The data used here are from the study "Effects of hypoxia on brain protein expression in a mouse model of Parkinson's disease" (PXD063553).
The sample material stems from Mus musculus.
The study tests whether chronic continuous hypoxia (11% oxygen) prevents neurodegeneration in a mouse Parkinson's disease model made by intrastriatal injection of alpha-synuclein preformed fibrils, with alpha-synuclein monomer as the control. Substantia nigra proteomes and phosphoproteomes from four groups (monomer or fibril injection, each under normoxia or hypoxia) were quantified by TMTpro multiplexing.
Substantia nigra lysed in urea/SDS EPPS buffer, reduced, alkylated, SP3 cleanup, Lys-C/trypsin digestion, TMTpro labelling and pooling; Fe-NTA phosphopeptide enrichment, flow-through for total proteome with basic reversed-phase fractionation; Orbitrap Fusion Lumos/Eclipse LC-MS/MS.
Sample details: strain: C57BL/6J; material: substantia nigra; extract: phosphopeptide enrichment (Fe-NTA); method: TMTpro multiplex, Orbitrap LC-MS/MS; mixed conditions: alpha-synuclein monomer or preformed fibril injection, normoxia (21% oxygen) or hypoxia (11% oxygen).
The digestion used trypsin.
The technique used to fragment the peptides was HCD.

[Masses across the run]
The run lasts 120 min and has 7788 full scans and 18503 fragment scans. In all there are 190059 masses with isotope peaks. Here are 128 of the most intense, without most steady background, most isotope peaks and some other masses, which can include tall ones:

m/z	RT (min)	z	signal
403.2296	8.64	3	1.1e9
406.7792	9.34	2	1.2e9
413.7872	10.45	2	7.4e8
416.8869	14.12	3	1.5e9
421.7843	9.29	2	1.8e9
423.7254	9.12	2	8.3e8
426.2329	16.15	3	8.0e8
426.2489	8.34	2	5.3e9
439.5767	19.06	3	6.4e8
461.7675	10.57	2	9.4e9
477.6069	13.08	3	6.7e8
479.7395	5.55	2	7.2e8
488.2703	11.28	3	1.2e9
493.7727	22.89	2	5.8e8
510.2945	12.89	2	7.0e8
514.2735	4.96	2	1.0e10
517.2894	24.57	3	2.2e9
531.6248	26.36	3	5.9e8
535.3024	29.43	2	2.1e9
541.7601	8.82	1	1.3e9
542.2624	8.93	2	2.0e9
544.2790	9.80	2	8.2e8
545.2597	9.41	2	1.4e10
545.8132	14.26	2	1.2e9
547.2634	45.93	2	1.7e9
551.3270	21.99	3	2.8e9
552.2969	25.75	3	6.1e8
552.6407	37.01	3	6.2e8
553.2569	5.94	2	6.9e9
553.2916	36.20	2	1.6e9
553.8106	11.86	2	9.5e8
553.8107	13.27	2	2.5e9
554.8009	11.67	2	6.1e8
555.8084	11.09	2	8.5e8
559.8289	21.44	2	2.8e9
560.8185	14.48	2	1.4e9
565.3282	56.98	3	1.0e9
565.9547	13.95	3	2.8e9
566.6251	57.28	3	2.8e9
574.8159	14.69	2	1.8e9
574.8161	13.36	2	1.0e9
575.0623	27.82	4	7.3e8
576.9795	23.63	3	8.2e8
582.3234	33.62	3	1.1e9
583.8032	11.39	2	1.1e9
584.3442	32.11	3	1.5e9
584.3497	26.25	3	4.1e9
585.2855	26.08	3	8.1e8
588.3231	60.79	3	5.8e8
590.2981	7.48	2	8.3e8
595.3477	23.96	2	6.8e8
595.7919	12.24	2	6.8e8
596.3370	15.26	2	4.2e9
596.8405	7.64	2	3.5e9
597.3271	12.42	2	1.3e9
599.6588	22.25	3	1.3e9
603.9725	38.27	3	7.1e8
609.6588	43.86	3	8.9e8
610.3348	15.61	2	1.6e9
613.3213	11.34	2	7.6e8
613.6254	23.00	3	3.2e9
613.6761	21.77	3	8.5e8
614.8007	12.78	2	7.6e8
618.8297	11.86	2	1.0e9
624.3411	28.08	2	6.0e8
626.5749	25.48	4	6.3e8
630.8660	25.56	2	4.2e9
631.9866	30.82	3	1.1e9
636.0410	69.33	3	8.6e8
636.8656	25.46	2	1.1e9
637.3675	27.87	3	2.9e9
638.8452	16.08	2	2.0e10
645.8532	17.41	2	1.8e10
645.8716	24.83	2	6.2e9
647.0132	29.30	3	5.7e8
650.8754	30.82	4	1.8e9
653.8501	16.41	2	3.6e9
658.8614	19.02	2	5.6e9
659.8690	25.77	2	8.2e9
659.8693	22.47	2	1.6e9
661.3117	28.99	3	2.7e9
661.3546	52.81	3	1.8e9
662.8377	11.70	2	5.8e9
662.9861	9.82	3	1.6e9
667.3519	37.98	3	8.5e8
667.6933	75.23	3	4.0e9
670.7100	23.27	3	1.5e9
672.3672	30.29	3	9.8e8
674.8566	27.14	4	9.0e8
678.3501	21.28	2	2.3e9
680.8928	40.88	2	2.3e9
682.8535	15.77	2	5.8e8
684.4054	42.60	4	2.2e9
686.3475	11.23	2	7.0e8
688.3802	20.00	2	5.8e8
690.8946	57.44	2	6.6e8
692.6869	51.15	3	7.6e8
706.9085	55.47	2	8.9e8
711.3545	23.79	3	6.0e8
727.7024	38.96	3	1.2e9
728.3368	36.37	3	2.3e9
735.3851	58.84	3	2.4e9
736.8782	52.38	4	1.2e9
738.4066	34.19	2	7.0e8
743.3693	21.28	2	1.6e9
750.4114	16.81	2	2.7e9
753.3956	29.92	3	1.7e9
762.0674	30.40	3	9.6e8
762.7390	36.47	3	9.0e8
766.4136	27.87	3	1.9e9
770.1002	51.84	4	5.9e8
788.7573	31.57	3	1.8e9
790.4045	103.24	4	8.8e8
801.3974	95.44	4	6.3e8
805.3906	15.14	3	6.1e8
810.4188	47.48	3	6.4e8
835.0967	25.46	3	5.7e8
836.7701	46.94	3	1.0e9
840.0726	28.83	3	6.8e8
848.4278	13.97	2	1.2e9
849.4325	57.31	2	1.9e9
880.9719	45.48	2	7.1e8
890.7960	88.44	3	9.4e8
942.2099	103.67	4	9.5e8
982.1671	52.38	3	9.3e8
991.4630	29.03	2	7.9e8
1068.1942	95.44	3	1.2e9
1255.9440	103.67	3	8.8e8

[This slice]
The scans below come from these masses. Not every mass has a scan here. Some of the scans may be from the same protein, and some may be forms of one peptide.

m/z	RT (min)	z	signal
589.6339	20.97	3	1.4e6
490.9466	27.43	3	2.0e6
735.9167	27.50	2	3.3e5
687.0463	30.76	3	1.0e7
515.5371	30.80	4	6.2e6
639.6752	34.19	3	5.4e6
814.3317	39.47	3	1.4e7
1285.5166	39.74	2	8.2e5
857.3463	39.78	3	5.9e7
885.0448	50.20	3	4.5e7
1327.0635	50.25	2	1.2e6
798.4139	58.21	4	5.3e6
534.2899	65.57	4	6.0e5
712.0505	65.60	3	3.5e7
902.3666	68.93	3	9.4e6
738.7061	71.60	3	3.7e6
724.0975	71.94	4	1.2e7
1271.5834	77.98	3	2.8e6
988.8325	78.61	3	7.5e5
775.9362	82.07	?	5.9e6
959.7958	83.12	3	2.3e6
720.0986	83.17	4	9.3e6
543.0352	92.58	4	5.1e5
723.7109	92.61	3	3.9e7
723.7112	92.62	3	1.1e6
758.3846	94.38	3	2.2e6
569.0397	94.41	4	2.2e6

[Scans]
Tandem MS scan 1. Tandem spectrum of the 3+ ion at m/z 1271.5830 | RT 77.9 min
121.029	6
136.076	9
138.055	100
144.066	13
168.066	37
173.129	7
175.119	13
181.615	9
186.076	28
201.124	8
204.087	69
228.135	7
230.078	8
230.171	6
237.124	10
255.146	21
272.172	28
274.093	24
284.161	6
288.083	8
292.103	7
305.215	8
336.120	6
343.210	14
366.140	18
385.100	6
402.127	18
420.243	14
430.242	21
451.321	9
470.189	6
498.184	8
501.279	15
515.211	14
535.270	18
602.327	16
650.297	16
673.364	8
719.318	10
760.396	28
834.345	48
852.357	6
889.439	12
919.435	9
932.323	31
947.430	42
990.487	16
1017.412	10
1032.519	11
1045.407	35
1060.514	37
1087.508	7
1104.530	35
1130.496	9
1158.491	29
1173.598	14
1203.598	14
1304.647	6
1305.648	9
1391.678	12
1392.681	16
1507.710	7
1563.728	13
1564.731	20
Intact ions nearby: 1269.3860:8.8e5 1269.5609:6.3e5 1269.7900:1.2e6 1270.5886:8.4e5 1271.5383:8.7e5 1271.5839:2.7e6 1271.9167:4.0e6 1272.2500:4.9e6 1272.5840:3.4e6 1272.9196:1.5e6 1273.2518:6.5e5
Annotation:
mz,ion
175.119,y1 +R
272.172,y2 +P
343.210,y3 +A
430.242,y4 +S
501.279,y5 +A
602.327,y6 +T
673.364,y7 +A
760.396,y8 +S
889.439,y9 +E
990.487,y10 +T
1104.530,y11 +N
1203.598,y12 +V
1304.647,y13 +T
1391.678,y14 +S
1563.728,y16 +GD
420.243,b1 +[+304.2071]-D
535.270,b2 +D
650.297,b3 +D
932.323,b5 +S[+79.9663]D
1045.407,b6 +L
1158.491,b7 +I
255.146,y2-NH3
1087.508,y11-NH3
719.318,b4-H3PO4
834.345,b5-H3PO4
947.430,b6-H3PO4
1060.514,b7-H3PO4
1173.598,b8-H3PO4
1017.412,a6
1130.496,a7
173.129,IS-CO internal
201.124,IS internal
228.135,LN internal
230.078,ND internal
288.083,DGD internal
336.120,YGD internal
402.127,NDGD internal
136.076,Imm-Y
305.215,cleaved tag
1305.648,y13 isotope
1392.681,y14 isotope
1564.731,y16 isotope
Best match: [+304.2071]-DDDS[+79.9663]DLILNDGDISLTYGDSTVNTESATASAPR [very strong]

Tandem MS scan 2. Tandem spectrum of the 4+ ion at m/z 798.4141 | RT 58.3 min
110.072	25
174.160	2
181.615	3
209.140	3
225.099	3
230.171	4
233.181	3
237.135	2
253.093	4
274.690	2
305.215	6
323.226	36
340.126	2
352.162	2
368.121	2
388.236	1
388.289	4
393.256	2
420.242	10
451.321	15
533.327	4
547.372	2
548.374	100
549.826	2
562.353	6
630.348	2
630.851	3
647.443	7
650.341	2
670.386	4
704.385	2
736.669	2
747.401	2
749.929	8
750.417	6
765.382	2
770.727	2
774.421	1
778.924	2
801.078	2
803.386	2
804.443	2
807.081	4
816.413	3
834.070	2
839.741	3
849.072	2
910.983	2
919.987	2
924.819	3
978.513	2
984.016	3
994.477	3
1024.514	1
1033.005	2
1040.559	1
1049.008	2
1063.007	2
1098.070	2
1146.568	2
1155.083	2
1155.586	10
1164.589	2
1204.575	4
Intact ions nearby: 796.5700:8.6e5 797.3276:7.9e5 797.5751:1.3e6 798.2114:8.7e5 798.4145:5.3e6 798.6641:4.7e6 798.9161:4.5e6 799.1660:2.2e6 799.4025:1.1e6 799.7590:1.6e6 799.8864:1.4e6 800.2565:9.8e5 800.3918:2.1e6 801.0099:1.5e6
Annotation: no ion series assigned
Best match: unidentified

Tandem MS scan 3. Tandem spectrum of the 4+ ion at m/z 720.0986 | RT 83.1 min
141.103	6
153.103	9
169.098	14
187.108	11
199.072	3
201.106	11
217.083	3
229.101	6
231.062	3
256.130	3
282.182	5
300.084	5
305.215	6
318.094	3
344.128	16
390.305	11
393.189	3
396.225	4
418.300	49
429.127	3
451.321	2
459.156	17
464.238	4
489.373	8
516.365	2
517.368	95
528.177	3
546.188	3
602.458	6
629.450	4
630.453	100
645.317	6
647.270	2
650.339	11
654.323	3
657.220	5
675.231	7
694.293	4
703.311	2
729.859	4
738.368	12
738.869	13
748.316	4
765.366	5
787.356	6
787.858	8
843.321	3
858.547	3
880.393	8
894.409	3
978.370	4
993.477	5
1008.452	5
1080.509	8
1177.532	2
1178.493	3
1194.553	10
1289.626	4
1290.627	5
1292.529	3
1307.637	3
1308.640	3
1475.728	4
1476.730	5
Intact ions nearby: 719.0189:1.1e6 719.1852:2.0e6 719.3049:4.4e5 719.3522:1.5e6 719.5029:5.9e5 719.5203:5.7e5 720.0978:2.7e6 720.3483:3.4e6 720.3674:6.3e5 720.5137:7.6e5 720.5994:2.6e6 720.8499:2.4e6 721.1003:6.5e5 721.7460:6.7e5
Annotation:
mz,ion
187.108,y2 +PA
647.270,y5 +RHS[+79.9663]
748.316,y6 +T
978.370,y8 +DD
1178.493,y10 +SL
1292.529,y11 +N
703.311,y12^2+ +L
787.356,y14^2+ +PA
418.300,b1 +[+304.2071]-L
517.368,b2 +V
630.453,b3 +L
858.547,b5 +PM
169.098,y2-H2O
256.130,y3-H3PO4
393.189,y4-H3PO4
650.339,y6-H3PO4
765.366,y7-H3PO4
880.393,y8-H3PO4
993.477,y9-H3PO4
1080.509,y10-H3PO4
1194.553,y11-H3PO4
1307.637,y12-H3PO4
654.323,y12-H3PO4^2+
1475.728,y14-H3PO4
738.368,y14-H3PO4^2+
390.305,a1
489.373,a2
602.458,a3
199.072,SE-H2O internal
201.106,PM-CO internal
217.083,SE internal
229.101,PM internal
231.062,DD internal
282.182,PAL internal
300.084,DDS-H2O internal
318.094,DDS internal
344.128,PMD internal
396.225,PALN internal
459.156,PMDD internal
546.188,PMDDS internal
675.231,PMDDSE internal
305.215,cleaved tag
738.869,y14-H3PO4^2+ isotope
787.858,y14^2+ isotope
1308.640,y12-H3PO4 isotope
1476.730,y14-H3PO4 isotope
Best match: [+304.2071]-LVLPMDDSEPALNSLDDTRHS[+79.9663]PA [very strong]

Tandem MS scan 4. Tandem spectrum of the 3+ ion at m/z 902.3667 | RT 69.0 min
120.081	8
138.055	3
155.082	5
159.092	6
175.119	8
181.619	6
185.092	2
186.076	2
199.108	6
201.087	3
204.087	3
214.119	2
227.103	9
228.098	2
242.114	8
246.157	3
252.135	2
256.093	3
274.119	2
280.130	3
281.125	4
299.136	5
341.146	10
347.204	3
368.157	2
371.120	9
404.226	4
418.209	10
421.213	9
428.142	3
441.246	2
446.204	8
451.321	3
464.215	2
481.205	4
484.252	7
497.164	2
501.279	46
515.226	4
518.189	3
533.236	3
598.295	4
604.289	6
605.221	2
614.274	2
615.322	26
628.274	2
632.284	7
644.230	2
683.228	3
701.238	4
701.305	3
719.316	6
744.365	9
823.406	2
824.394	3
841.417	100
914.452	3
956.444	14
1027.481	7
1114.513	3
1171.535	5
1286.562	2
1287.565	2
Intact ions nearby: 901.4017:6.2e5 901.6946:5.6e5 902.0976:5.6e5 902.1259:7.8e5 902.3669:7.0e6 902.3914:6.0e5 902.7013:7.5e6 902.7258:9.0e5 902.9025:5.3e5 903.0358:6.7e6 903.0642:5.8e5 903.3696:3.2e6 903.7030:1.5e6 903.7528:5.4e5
Annotation:
mz,ion
175.119,y1 +R
246.157,y2 +A
347.204,y3 +T
404.226,y4 +G
501.279,y5 +P
615.322,y6 +N
744.365,y7 +E
841.417,y8 +P
421.213,y8^2+
956.444,y9 +D
1027.481,y10 +A
1114.513,y11 +S
1171.535,y12 +G
1286.562,y13 +D
201.087,b2 +[+42.0106]-AS
484.252,y5-NH3
598.295,y6-NH3
823.406,y8-H2O
824.394,y8-NH3
280.130,b3-H2O
481.205,b6-H2O
628.274,b7-H2O
155.082,PG internal
185.092,SP internal
199.108,PE-CO internal
227.103,PE internal
242.114,SPG internal
274.119,WS internal
299.136,PGSG internal
341.146,PEN internal
446.204,PGSGF internal
632.284,PGSGFW internal
120.081,Imm-F
159.092,Imm-W
1287.565,y13 isotope
Best match: [+42.0106]-ASPGSGFWSFGS[+79.9663]EDGSADPENPGTAR [very weak]; or [+42.0106]-ASPGSGFWS[+79.9663]FGSEDGSADPENPGTAR [very weak]; or [+42.0106]-ASPGS[+79.9663]GFWSFGSEDGSADPENPGTAR [very weak]; or [+42.0106]-AS[+79.9663]PGSGFWSFGSEDGSADPENPGTAR [very weak]
Positional isomers that this scan does not fully resolve.

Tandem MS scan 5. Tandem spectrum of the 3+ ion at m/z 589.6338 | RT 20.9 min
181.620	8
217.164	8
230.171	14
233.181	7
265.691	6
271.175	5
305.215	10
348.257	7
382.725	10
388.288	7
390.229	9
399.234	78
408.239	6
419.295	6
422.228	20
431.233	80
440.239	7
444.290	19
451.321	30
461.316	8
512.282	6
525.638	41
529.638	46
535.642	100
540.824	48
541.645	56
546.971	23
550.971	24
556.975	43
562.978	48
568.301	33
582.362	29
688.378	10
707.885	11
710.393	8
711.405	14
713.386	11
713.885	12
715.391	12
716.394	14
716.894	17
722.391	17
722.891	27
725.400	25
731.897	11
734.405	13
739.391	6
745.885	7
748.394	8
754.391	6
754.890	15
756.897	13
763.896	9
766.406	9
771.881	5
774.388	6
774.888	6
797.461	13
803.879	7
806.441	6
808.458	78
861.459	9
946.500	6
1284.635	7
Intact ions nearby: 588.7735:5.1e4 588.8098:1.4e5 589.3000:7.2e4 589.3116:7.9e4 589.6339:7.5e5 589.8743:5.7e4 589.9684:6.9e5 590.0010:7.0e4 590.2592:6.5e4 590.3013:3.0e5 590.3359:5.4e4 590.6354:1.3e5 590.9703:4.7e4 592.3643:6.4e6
Annotation:
mz,ion
451.321,y1 +K[+304.2071]
582.362,y2 +M
711.405,y3 +E
808.458,y4 +P
461.316,b1 +[+304.2071]-R
271.175,b2-NH3^2+
688.378,b3-NH3
861.459,b5-H3PO4
431.233,b5-H3PO4^2+
556.975,parent-H3PO4^3+
568.301,parent-CH4SO^3+
305.215,cleaved tag
Best match: [+304.2071]-RPM[+15.9949]SS[+79.9663]PEMK[+304.2071] [strong]; or [+304.2071]-RPM[+15.9949]S[+79.9663]SPEMK[+304.2071] [very weak]
Positional isomers that this scan does not fully resolve.

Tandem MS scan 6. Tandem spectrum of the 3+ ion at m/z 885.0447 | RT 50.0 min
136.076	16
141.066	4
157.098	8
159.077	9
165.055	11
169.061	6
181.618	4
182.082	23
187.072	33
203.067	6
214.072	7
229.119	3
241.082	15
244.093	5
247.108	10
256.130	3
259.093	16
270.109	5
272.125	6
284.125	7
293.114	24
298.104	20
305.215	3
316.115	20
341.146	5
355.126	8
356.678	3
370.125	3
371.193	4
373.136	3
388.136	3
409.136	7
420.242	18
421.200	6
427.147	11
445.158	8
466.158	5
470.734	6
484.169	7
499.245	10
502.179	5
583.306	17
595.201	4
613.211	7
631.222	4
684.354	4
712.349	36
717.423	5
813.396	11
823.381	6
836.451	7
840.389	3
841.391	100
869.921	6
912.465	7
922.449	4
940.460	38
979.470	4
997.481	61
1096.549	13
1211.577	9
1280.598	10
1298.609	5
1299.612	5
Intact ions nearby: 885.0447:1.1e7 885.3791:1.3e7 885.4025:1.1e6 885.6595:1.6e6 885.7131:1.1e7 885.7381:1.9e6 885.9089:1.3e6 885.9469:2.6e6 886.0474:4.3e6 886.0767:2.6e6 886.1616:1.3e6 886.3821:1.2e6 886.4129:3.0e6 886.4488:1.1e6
Annotation:
mz,ion
182.082,y1 +Y
420.242,b1 +[+304.2071]-D
583.306,b2 +Y
712.349,b3 +E
841.391,b4 +E
940.460,b5 +V
997.481,b6 +G
1096.549,b7 +V
1211.577,b8 +D
1298.609,b9 +S
293.114,y2-H2O
823.381,b4-H2O
922.449,b5-H2O
979.470,b6-H2O
1280.598,b9-H2O
684.354,a3
813.396,a4
912.465,a5
157.098,VG internal
159.077,EG-CO internal
169.061,EG-H2O internal
187.072,EG internal
203.067,DS internal
229.119,EV internal
241.082,EE-H2O internal
244.093,GEG internal
259.093,EE internal
272.125,GVD internal
298.104,EGE-H2O internal
316.115,EGE internal
370.125,EEE-H2O internal
371.193,VGVD internal
373.136,EGEG internal
388.136,EEE internal
445.158,EGEE internal
136.076,Imm-Y
305.215,cleaved tag
1299.612,b9 isotope
Best match: [+304.2071]-DYEEVGVDSVEGEGEEEGEEY [very strong]

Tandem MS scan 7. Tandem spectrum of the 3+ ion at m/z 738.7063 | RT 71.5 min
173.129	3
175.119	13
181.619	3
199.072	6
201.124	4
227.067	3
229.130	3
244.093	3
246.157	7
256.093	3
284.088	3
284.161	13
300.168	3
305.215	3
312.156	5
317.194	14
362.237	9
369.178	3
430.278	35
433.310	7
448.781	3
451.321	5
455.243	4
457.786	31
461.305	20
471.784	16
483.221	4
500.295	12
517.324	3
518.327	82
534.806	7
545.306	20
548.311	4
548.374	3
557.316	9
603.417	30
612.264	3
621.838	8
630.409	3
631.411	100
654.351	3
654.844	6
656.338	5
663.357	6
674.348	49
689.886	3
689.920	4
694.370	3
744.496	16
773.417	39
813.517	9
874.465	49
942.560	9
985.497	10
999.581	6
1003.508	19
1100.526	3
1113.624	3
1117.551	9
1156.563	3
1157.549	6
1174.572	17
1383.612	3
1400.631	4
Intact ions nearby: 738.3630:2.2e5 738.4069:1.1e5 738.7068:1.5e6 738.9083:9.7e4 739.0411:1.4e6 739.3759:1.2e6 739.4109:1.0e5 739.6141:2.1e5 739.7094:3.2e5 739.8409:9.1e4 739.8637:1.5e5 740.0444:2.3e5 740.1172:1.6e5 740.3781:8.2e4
Annotation:
mz,ion
175.119,y1 +R
246.157,y2 +A
317.194,y3 +A
430.278,y4 +I
545.306,y5 +D
674.348,y6 +E
773.417,y7 +V
874.465,y8 +T
1003.508,y9 +E
1117.551,y10 +N
1174.572,y11 +G
362.237,b1 +[+304.2071]-G
461.305,b2 +V
518.327,b3 +G
631.411,b4 +I
744.496,b5 +I
229.130,y2-NH3
300.168,y3-NH3
656.338,y6-H2O
985.497,y9-H2O
1100.526,y10-NH3
1156.563,y11-H2O
1157.549,y11-NH3
813.517,b6-H3PO4
942.560,b7-H3PO4
999.581,b8-H3PO4
1113.624,b9-H3PO4
433.310,a2
603.417,a4
173.129,TV-CO internal
201.124,TV internal
244.093,NE internal
305.215,cleaved tag
Best match: [+304.2071]-GVGIIS[+79.9663]EGNETVEDIAAR [very strong]

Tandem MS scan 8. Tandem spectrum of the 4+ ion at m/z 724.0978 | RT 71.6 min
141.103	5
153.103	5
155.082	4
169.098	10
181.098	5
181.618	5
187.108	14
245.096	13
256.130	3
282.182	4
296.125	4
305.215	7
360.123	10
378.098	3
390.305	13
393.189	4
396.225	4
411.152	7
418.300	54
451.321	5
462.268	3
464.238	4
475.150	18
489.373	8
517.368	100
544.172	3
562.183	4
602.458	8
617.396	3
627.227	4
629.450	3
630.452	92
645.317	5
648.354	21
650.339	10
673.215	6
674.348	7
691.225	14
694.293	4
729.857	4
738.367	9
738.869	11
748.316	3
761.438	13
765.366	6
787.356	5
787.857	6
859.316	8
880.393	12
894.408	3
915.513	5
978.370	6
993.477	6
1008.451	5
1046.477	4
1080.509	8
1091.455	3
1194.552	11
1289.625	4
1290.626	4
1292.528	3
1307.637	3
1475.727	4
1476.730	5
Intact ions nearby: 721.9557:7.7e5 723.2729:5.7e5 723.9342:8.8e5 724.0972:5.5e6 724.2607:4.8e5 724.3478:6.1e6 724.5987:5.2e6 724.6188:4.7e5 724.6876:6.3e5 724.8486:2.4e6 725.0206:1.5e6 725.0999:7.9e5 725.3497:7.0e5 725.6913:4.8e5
Relative to scan 3, this peptide measures about 16.00 Da heavier. Shared peaks include that scan's b1, b2, b3, y2, y6, y8, y11 and y14^2+.
Annotation:
mz,ion
187.108,y2 +PA
748.316,y6
978.370,y8 +DD
1091.455,y9 +L
1292.528,y11 +NS
787.356,y14^2+ +PAL
418.300,b1 +[+304.2071]-L
517.368,b2 +V
630.452,b3 +L
169.098,y2-H2O
256.130,y3-H3PO4
393.189,y4-H3PO4
650.339,y6-H3PO4
765.366,y7-H3PO4
880.393,y8-H3PO4
993.477,y9-H3PO4
1080.509,y10-H3PO4
1194.552,y11-H3PO4
1307.637,y12-H3PO4
1475.727,y14-H3PO4
738.367,y14-H3PO4^2+
390.305,a1
489.373,a2
602.458,a3
245.096,PM[+15.9949] internal
282.182,PAL internal
360.123,PM[+15.9949]D internal
378.098,M[+15.9949]DD internal
396.225,PALN internal
475.150,PM[+15.9949]DD internal
562.183,PM[+15.9949]DDS internal
691.225,PM[+15.9949]DDSE internal
305.215,cleaved tag
738.869,y14-H3PO4^2+ isotope
787.857,y14^2+ isotope
1476.730,y14-H3PO4 isotope
Best match: [+304.2071]-LVLPM[+15.9949]DDSEPALNSLDDTRHS[+79.9663]PA [strong]

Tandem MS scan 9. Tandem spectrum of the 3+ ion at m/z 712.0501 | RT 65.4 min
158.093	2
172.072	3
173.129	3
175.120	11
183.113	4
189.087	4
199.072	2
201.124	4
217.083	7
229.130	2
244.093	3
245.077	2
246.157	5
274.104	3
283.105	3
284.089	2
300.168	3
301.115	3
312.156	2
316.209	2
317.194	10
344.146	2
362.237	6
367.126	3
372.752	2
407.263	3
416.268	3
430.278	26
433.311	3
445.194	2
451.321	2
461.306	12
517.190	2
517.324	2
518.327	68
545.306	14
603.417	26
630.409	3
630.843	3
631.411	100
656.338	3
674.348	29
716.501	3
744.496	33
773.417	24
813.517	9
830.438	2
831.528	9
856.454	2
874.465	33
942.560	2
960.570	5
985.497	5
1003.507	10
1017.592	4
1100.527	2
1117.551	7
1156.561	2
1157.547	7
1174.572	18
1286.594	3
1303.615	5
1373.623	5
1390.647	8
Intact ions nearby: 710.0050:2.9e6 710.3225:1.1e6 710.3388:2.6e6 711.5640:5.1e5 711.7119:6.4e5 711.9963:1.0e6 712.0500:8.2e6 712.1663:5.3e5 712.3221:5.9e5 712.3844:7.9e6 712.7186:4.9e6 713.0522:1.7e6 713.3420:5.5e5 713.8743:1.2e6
Against scan 7, the neutral mass is about 79.97 Da lighter. Shared peaks include that scan's y4, y5, y6, y7, y8, y9, y10 and y11.
Annotation:
mz,ion
175.120,y1 +R
246.157,y2 +A
317.194,y3 +A
430.278,y4 +I
545.306,y5 +D
674.348,y6 +E
773.417,y7 +V
874.465,y8 +T
1003.507,y9 +E
1117.551,y10 +N
1174.572,y11 +G
1303.615,y12 +E
1390.647,y13 +S
362.237,b1 +[+304.2071]-G
461.306,b2 +V
518.327,b3 +G
631.411,b4 +I
744.496,b5 +I
831.528,b6 +S
960.570,b7 +E
1017.592,b8 +G
158.093,y1-NH3
229.130,y2-NH3
300.168,y3-NH3
656.338,y6-H2O
856.454,y8-H2O
985.497,y9-H2O
1100.527,y10-NH3
1156.561,y11-H2O
1157.547,y11-NH3
1286.594,y12-NH3
1373.623,y13-NH3
813.517,b6-H2O
942.560,b7-H2O
433.311,a2
603.417,a4
716.501,a5
172.072,GN internal
173.129,IS-CO internal
183.113,IS-H2O internal
189.087,SE-CO internal
199.072,SE-H2O internal
201.124,IS internal
217.083,SE internal
244.093,NE internal
245.077,ED internal
274.104,SEG internal
283.105,EGN-H2O internal
301.115,EGN internal
344.146,VED internal
445.194,TVED internal
Best match: [+304.2071]-GVGIISEGNETVEDIAAR [very strong]

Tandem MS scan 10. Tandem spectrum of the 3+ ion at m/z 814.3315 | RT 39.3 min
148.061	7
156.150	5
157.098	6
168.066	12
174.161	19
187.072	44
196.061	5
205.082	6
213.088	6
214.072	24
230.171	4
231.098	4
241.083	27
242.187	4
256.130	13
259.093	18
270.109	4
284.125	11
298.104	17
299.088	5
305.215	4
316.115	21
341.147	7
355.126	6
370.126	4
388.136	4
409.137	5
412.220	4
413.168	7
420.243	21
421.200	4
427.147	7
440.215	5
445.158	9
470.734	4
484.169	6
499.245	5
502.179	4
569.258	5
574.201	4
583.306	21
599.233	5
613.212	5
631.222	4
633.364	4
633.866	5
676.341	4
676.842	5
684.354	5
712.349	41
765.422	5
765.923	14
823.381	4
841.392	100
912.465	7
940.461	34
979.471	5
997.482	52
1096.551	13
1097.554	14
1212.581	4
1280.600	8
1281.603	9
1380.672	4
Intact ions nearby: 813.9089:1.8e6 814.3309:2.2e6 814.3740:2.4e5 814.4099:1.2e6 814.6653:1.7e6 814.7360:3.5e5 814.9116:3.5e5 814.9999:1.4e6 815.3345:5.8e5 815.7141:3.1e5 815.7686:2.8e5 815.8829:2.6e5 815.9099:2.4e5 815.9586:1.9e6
Relative to scan 6, the neutral mass is about 212.14 Da lighter. The peaks in common include scan 6's b1, b2, b3, b4, b5, b6 and b7.
Annotation:
mz,ion
148.061,y1 +E
205.082,y2 +G
420.243,b1 +[+304.2071]-D
583.306,b2 +Y
712.349,b3 +E
841.392,b4 +E
940.461,b5 +V
997.482,b6 +G
1096.551,b7 +V
187.072,y2-H2O
316.115,y3-H2O
445.158,y4-H2O
574.201,y5-H2O
631.222,y6-H2O
823.381,b4-H2O
979.471,b6-H2O
1280.600,b9-H3PO4
684.354,a3
912.465,a5
157.098,VG internal
231.098,EE-CO internal
241.083,EE-H2O internal
259.093,EE internal
370.126,EEE-H2O internal
388.136,EEE internal
305.215,cleaved tag
1097.554,b7 isotope
1281.603,b9-H3PO4 isotope
Best match: [+304.2071]-DYEEVGVDS[+79.9663]VEGEGEEEGE [very strong]

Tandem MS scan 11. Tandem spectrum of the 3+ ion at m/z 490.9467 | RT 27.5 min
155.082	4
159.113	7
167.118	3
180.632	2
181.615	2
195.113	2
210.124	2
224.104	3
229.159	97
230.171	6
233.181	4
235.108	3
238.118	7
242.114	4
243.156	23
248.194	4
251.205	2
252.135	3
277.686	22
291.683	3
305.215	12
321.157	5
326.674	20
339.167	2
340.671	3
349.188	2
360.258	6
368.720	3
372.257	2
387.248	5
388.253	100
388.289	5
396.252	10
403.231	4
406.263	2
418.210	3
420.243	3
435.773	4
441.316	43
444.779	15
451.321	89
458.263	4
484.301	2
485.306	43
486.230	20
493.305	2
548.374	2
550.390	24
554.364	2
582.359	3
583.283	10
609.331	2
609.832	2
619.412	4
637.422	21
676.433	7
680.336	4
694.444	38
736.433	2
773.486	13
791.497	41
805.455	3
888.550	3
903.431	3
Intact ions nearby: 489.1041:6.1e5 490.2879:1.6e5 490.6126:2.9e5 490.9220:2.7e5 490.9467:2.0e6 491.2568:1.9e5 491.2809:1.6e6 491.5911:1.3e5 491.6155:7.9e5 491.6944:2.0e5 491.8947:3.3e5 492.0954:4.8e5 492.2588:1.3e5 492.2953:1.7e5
Annotation:
mz,ion
451.321,y1 +K[+304.2071]
550.390,y2 +V
637.422,y3 +S
694.444,y4 +G
791.497,y5 +P
396.252,y5^2+
888.550,y6 +P
444.779,y6^2+
493.305,y7^2+ +P
486.230,b1 +[+304.2071]-T[+79.9663]
583.283,b2 +P
680.336,b3 +P
619.412,y3-H2O
676.433,y4-H2O
773.486,y5-H2O
387.248,y5-H2O^2+
435.773,y6-H2O^2+
484.301,y7-H2O^2+
485.306,b2-H3PO4
582.359,b3-H3PO4
736.433,b5-H3PO4
903.431,b6-H2O
155.082,PG internal
167.118,PP-CO internal
195.113,PP internal
224.104,PGS-H2O internal
242.114,PGS internal
252.135,PPG internal
339.167,PPGS internal
349.188,PPPG internal
305.215,cleaved tag
Best match: [+304.2071]-T[+79.9663]PPPGSVK[+304.2071] [very strong]

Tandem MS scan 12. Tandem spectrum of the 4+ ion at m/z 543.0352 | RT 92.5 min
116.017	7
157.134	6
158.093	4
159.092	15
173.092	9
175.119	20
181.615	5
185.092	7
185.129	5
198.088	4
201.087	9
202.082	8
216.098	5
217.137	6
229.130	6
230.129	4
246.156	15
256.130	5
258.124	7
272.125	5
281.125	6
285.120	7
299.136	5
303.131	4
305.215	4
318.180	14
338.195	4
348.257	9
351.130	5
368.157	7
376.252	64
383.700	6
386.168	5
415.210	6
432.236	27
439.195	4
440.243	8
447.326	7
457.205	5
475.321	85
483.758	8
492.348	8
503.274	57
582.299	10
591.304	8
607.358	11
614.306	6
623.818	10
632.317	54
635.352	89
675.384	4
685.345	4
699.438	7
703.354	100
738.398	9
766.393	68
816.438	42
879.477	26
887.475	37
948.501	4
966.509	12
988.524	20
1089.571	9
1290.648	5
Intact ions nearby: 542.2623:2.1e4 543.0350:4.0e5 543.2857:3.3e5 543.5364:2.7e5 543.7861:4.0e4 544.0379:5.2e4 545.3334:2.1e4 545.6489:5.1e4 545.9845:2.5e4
Annotation:
mz,ion
175.119,y1 +R
246.156,y2 +A
432.236,y3 +W
503.274,y4 +A
632.317,y5 +E
703.354,y6 +A
816.438,y7 +I
887.475,y8 +A
988.524,y9 +T
1089.571,y10 +T
1290.648,y12 +SN
376.252,b1 +[+304.2071]-A
475.321,b2 +V
635.352,b3 +C[+57.0215]
766.393,b4 +M
879.477,b5 +L
966.509,b6 +S
158.093,y1-NH3
229.130,y2-NH3
415.210,y3-NH3
614.306,y5-H2O
685.345,y6-H2O
948.501,b6-H2O
348.257,a1
447.326,a2
607.358,a3
738.398,a4
157.134,AI-CO internal
173.092,TA internal
185.129,AI internal
198.088,NT-H2O internal
201.087,AE internal
202.082,SN internal
216.098,NT internal
230.129,AW-CO internal
258.124,AW internal
272.125,AEA internal
285.120,SNT-H2O internal
303.131,SNT internal
159.092,Imm-W
305.215,cleaved tag
Best match: [+304.2071]-AVC[+57.0215]MLSNTTAIAEAWAR [very strong]

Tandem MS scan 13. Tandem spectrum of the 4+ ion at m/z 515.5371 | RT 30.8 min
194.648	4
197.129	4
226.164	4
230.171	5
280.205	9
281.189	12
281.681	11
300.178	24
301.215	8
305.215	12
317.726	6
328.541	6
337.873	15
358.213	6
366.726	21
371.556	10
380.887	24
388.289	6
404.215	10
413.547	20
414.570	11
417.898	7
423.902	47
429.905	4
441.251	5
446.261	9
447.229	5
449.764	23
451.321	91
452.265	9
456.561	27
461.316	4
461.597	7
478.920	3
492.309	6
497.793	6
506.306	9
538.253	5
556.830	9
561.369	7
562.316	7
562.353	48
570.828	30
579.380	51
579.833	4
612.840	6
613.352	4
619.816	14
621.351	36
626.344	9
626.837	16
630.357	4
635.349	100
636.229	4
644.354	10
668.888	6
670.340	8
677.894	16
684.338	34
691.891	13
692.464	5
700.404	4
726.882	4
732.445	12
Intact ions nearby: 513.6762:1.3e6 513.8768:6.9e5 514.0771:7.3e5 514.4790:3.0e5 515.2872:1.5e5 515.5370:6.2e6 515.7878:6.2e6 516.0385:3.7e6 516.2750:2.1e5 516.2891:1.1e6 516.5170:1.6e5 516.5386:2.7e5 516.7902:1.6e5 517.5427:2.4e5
Annotation:
mz,ion
451.321,y1 +K[+304.2071]
226.164,y1^2+
579.380,y2 +Q
692.464,y3 +I
461.316,b1 +[+304.2071]-R
732.445,b3 +RD
366.726,b3^2+
619.816,b7^2+
413.547,b7^3+
684.338,b8^2+ +E
456.561,b8^3+
561.369,y2-H2O
562.353,y2-NH3
281.681,y2-NH3^2+
358.213,b3-NH3^2+
449.764,b5-H3PO4^2+
506.306,b6-H3PO4^2+
570.828,b7-H3PO4^2+
635.349,b8-H3PO4^2+
691.891,b9-H3PO4^2+
636.229,PS[+79.9663]LEE internal
305.215,cleaved tag
Best match: [+304.2071]-RRDPS[+79.9663]LEEIQK[+304.2071] [very strong]

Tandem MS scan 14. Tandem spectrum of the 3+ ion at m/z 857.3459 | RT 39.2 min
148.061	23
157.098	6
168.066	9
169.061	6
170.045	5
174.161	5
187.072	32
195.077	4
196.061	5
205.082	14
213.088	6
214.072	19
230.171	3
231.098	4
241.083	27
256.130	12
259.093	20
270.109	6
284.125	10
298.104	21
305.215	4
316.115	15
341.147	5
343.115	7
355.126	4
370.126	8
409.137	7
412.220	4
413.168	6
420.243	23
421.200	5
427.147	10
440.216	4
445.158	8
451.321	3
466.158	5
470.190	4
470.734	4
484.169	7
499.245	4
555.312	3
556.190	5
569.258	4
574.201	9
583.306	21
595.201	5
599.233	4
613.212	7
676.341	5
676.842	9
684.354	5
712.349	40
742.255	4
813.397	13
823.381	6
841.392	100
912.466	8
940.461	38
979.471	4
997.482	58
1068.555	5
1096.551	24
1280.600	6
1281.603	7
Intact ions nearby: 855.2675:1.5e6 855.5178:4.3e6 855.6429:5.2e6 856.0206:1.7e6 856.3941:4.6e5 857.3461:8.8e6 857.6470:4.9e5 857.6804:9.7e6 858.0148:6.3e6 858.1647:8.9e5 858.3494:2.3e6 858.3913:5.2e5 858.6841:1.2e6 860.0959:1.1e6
Compared with scan 10, this peptide measures about 129.04 Da heavier. Shared peaks include scan 10's b1, b2, b3, b4, b5, b6, b7 and y1.
Annotation:
mz,ion
148.061,y1 +E
420.243,b1 +[+304.2071]-D
583.306,b2 +Y
712.349,b3 +E
841.392,b4 +E
940.461,b5 +V
997.482,b6 +G
1096.551,b7 +V
259.093,y2-H2O
316.115,y3-H2O
445.158,y4-H2O
574.201,y5-H2O
823.381,b4-H2O
979.471,b6-H2O
1280.600,b9-H3PO4
555.312,a2
684.354,a3
813.397,a4
912.466,a5
1068.555,a7
157.098,VG internal
169.061,EG-H2O internal
187.072,EG internal
305.215,cleaved tag
1281.603,b9-H3PO4 isotope
Best match: [+304.2071]-DYEEVGVDS[+79.9663]VEGEGEEEGEE [strong]

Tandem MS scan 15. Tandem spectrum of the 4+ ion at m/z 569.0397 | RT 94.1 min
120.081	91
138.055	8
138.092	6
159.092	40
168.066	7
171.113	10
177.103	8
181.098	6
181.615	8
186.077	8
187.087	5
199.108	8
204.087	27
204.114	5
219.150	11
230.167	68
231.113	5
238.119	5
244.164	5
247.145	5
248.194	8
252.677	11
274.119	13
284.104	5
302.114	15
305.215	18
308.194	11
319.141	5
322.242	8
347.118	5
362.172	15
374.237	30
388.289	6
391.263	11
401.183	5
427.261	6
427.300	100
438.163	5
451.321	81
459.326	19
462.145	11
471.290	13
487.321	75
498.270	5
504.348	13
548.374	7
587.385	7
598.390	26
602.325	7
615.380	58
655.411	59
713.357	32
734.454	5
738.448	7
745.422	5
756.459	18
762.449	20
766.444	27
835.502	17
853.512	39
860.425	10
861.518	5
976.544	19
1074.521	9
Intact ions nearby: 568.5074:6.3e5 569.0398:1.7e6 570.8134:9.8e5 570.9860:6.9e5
Annotation:
mz,ion
451.321,y1 +K[+304.2071]
598.390,y2 +F
655.411,y3 +G
756.459,y4 +T
853.512,y5 +P
427.261,y5^2+
713.357,b3 +[+304.2071]-S[+79.9663]IQ
860.425,b4 +F
1074.521,b6 +VD
738.448,y4-H2O
835.502,y5-H2O
498.270,y6-H2O^2+
487.321,b2-H3PO4
615.380,b3-H3PO4
762.449,b4-H3PO4
861.518,b5-H3PO4
976.544,b6-H3PO4
171.113,PT-CO internal
181.098,PT-H2O internal
199.108,PT internal
219.150,FV-CO internal
247.145,FV internal
274.119,DW-CO internal
302.114,DW internal
347.118,WC[+57.0215] internal
362.172,FVD internal
401.183,VDW internal
462.145,DWC[+57.0215] internal
120.081,Imm-F
159.092,Imm-W
305.215,cleaved tag
Best match: [+304.2071]-S[+79.9663]IQFVDWC[+57.0215]PTGFK[+304.2071] [very strong]

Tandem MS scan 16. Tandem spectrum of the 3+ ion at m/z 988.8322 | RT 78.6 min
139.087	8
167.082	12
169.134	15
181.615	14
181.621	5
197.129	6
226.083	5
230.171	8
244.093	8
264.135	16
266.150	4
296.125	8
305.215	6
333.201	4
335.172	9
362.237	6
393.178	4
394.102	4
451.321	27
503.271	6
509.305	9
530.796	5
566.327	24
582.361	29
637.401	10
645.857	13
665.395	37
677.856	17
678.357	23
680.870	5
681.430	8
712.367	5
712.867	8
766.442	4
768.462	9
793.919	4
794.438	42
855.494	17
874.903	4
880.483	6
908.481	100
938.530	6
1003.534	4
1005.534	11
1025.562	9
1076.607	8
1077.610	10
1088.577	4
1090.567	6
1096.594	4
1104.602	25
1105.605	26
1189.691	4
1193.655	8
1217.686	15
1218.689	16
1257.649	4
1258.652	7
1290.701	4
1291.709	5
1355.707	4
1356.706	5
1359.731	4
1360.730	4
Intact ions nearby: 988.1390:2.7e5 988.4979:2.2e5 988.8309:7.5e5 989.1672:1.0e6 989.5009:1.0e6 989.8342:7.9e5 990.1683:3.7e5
Annotation:
mz,ion
451.321,y1 +K[+304.2071]
582.361,y2 +M
681.430,y3 +V
768.462,y4 +S
855.494,y5 +S
1257.649,y9
677.856,y10^2+ +P
362.237,b1 +[+304.2071]-G
509.305,b2 +F
566.327,b3 +G
665.395,b4 +V
794.438,b5 +E
908.481,b6 +N
1005.534,b7 +P
1104.602,b8 +V
1217.686,b9 +L
938.530,y6-CH4SO
1025.562,y7-CH4SO
1096.594,y8-CH4SO
1193.655,y9-CH4SO
1290.701,y10-CH4SO
645.857,y10-CH4SO^2+
712.367,y11-H3PO4^2+
637.401,a4
766.442,a5
880.483,a6
1076.607,a8
1189.691,a9
169.134,PV-CO internal
197.129,PV internal
226.083,EN-H2O internal
244.093,EN internal
266.150,PPA internal
394.102,PES[+79.9663] internal
305.215,cleaved tag
678.357,y10^2+ isotope
712.867,y11-H3PO4^2+ isotope
1077.610,a8 isotope
1105.605,b8 isotope
1218.689,b9 isotope
1291.709,y10-CH4SO isotope
Best match: [+304.2071]-GFGVENPVLPES[+79.9663]PPASM[+15.9949]SSVMK[+304.2071] [very strong]

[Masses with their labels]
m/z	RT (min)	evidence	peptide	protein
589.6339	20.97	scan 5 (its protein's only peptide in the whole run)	[+304.2071]-RPM[+15.9949]SS[+79.9663]PEMK[+304.2071] (site uncertain)	Hcfc1 (rests on one peptide)
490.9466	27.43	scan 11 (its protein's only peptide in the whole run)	[+304.2071]-T[+79.9663]PPPGSVK[+304.2071]	Scamp1 (rests on one peptide)
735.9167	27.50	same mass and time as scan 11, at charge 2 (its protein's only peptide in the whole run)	[+304.2071]-T[+79.9663]PPPGSVK[+304.2071]	Scamp1 (rests on one peptide)
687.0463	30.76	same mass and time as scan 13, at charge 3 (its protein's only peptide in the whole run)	[+304.2071]-RRDPS[+79.9663]LEEIQK[+304.2071]	Stmn4 (rests on one peptide)
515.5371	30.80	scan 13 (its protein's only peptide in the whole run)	[+304.2071]-RRDPS[+79.9663]LEEIQK[+304.2071]	Stmn4 (rests on one peptide)
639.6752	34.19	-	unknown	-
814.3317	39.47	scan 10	[+304.2071]-DYEEVGVDS[+79.9663]VEGEGEEEGE	Tuba1b (or a close relative)
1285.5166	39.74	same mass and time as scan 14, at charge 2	[+304.2071]-DYEEVGVDS[+79.9663]VEGEGEEEGEE	Tuba1b (or a close relative)
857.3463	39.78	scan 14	[+304.2071]-DYEEVGVDS[+79.9663]VEGEGEEEGEE	Tuba1b (or a close relative)
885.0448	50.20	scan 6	[+304.2071]-DYEEVGVDSVEGEGEEEGEEY	Tuba1b (or a close relative)
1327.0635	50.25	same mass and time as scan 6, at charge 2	[+304.2071]-DYEEVGVDSVEGEGEEEGEEY	Tuba1b (or a close relative)
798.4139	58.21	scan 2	unknown	-
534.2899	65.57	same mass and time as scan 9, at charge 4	[+304.2071]-GVGIISEGNETVEDIAAR	Atp1a3 (or a close relative)
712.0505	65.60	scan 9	[+304.2071]-GVGIISEGNETVEDIAAR	Atp1a3 (or a close relative)
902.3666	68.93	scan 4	[+42.0106]-ASPGSGFWSFGS[+79.9663]EDGSADPENPGTAR (site uncertain)	Gad2
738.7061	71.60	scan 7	[+304.2071]-GVGIIS[+79.9663]EGNETVEDIAAR	Atp1a3 (or a close relative)
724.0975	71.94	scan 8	[+304.2071]-LVLPM[+15.9949]DDSEPALNSLDDTRHS[+79.9663]PA	Slc9a6
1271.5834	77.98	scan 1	[+304.2071]-DDDS[+79.9663]DLILNDGDISLTYGDSTVNTESATASAPR	Slc9a6
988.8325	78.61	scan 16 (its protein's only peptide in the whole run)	[+304.2071]-GFGVENPVLPES[+79.9663]PPASM[+15.9949]SSVMK[+304.2071]	Minar2 (rests on one peptide)
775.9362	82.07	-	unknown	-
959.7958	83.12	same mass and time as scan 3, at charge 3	[+304.2071]-LVLPMDDSEPALNSLDDTRHS[+79.9663]PA	Slc9a6
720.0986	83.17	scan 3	[+304.2071]-LVLPMDDSEPALNSLDDTRHS[+79.9663]PA	Slc9a6
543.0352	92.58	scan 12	[+304.2071]-AVC[+57.0215]MLSNTTAIAEAWAR	Tuba1b (or a close relative)
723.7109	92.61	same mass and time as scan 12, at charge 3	[+304.2071]-AVC[+57.0215]MLSNTTAIAEAWAR	Tuba1b (or a close relative)
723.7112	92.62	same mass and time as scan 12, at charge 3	[+304.2071]-AVC[+57.0215]MLSNTTAIAEAWAR	Tuba1b (or a close relative)
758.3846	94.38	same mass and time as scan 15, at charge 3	[+304.2071]-S[+79.9663]IQFVDWC[+57.0215]PTGFK[+304.2071]	Tuba1b (or a close relative)
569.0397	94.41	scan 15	[+304.2071]-S[+79.9663]IQFVDWC[+57.0215]PTGFK[+304.2071]	Tuba1b (or a close relative)

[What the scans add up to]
- Scans 1, 3 and 8: 2 peptides of Sodium/hydrogen exchanger 6 (Slc9a6, A1L3P4). These scans cover residues 619-651 and 680-702 of its 702 residues.
- Scans 6, 10, 12, 14 and 15: 5 peptides of Tubulin alpha-1B chain (Tuba1b, P05213). These scans cover residues 340-352, 374-390 and 431-451 of its 451 residues. Each could also come from a close relative.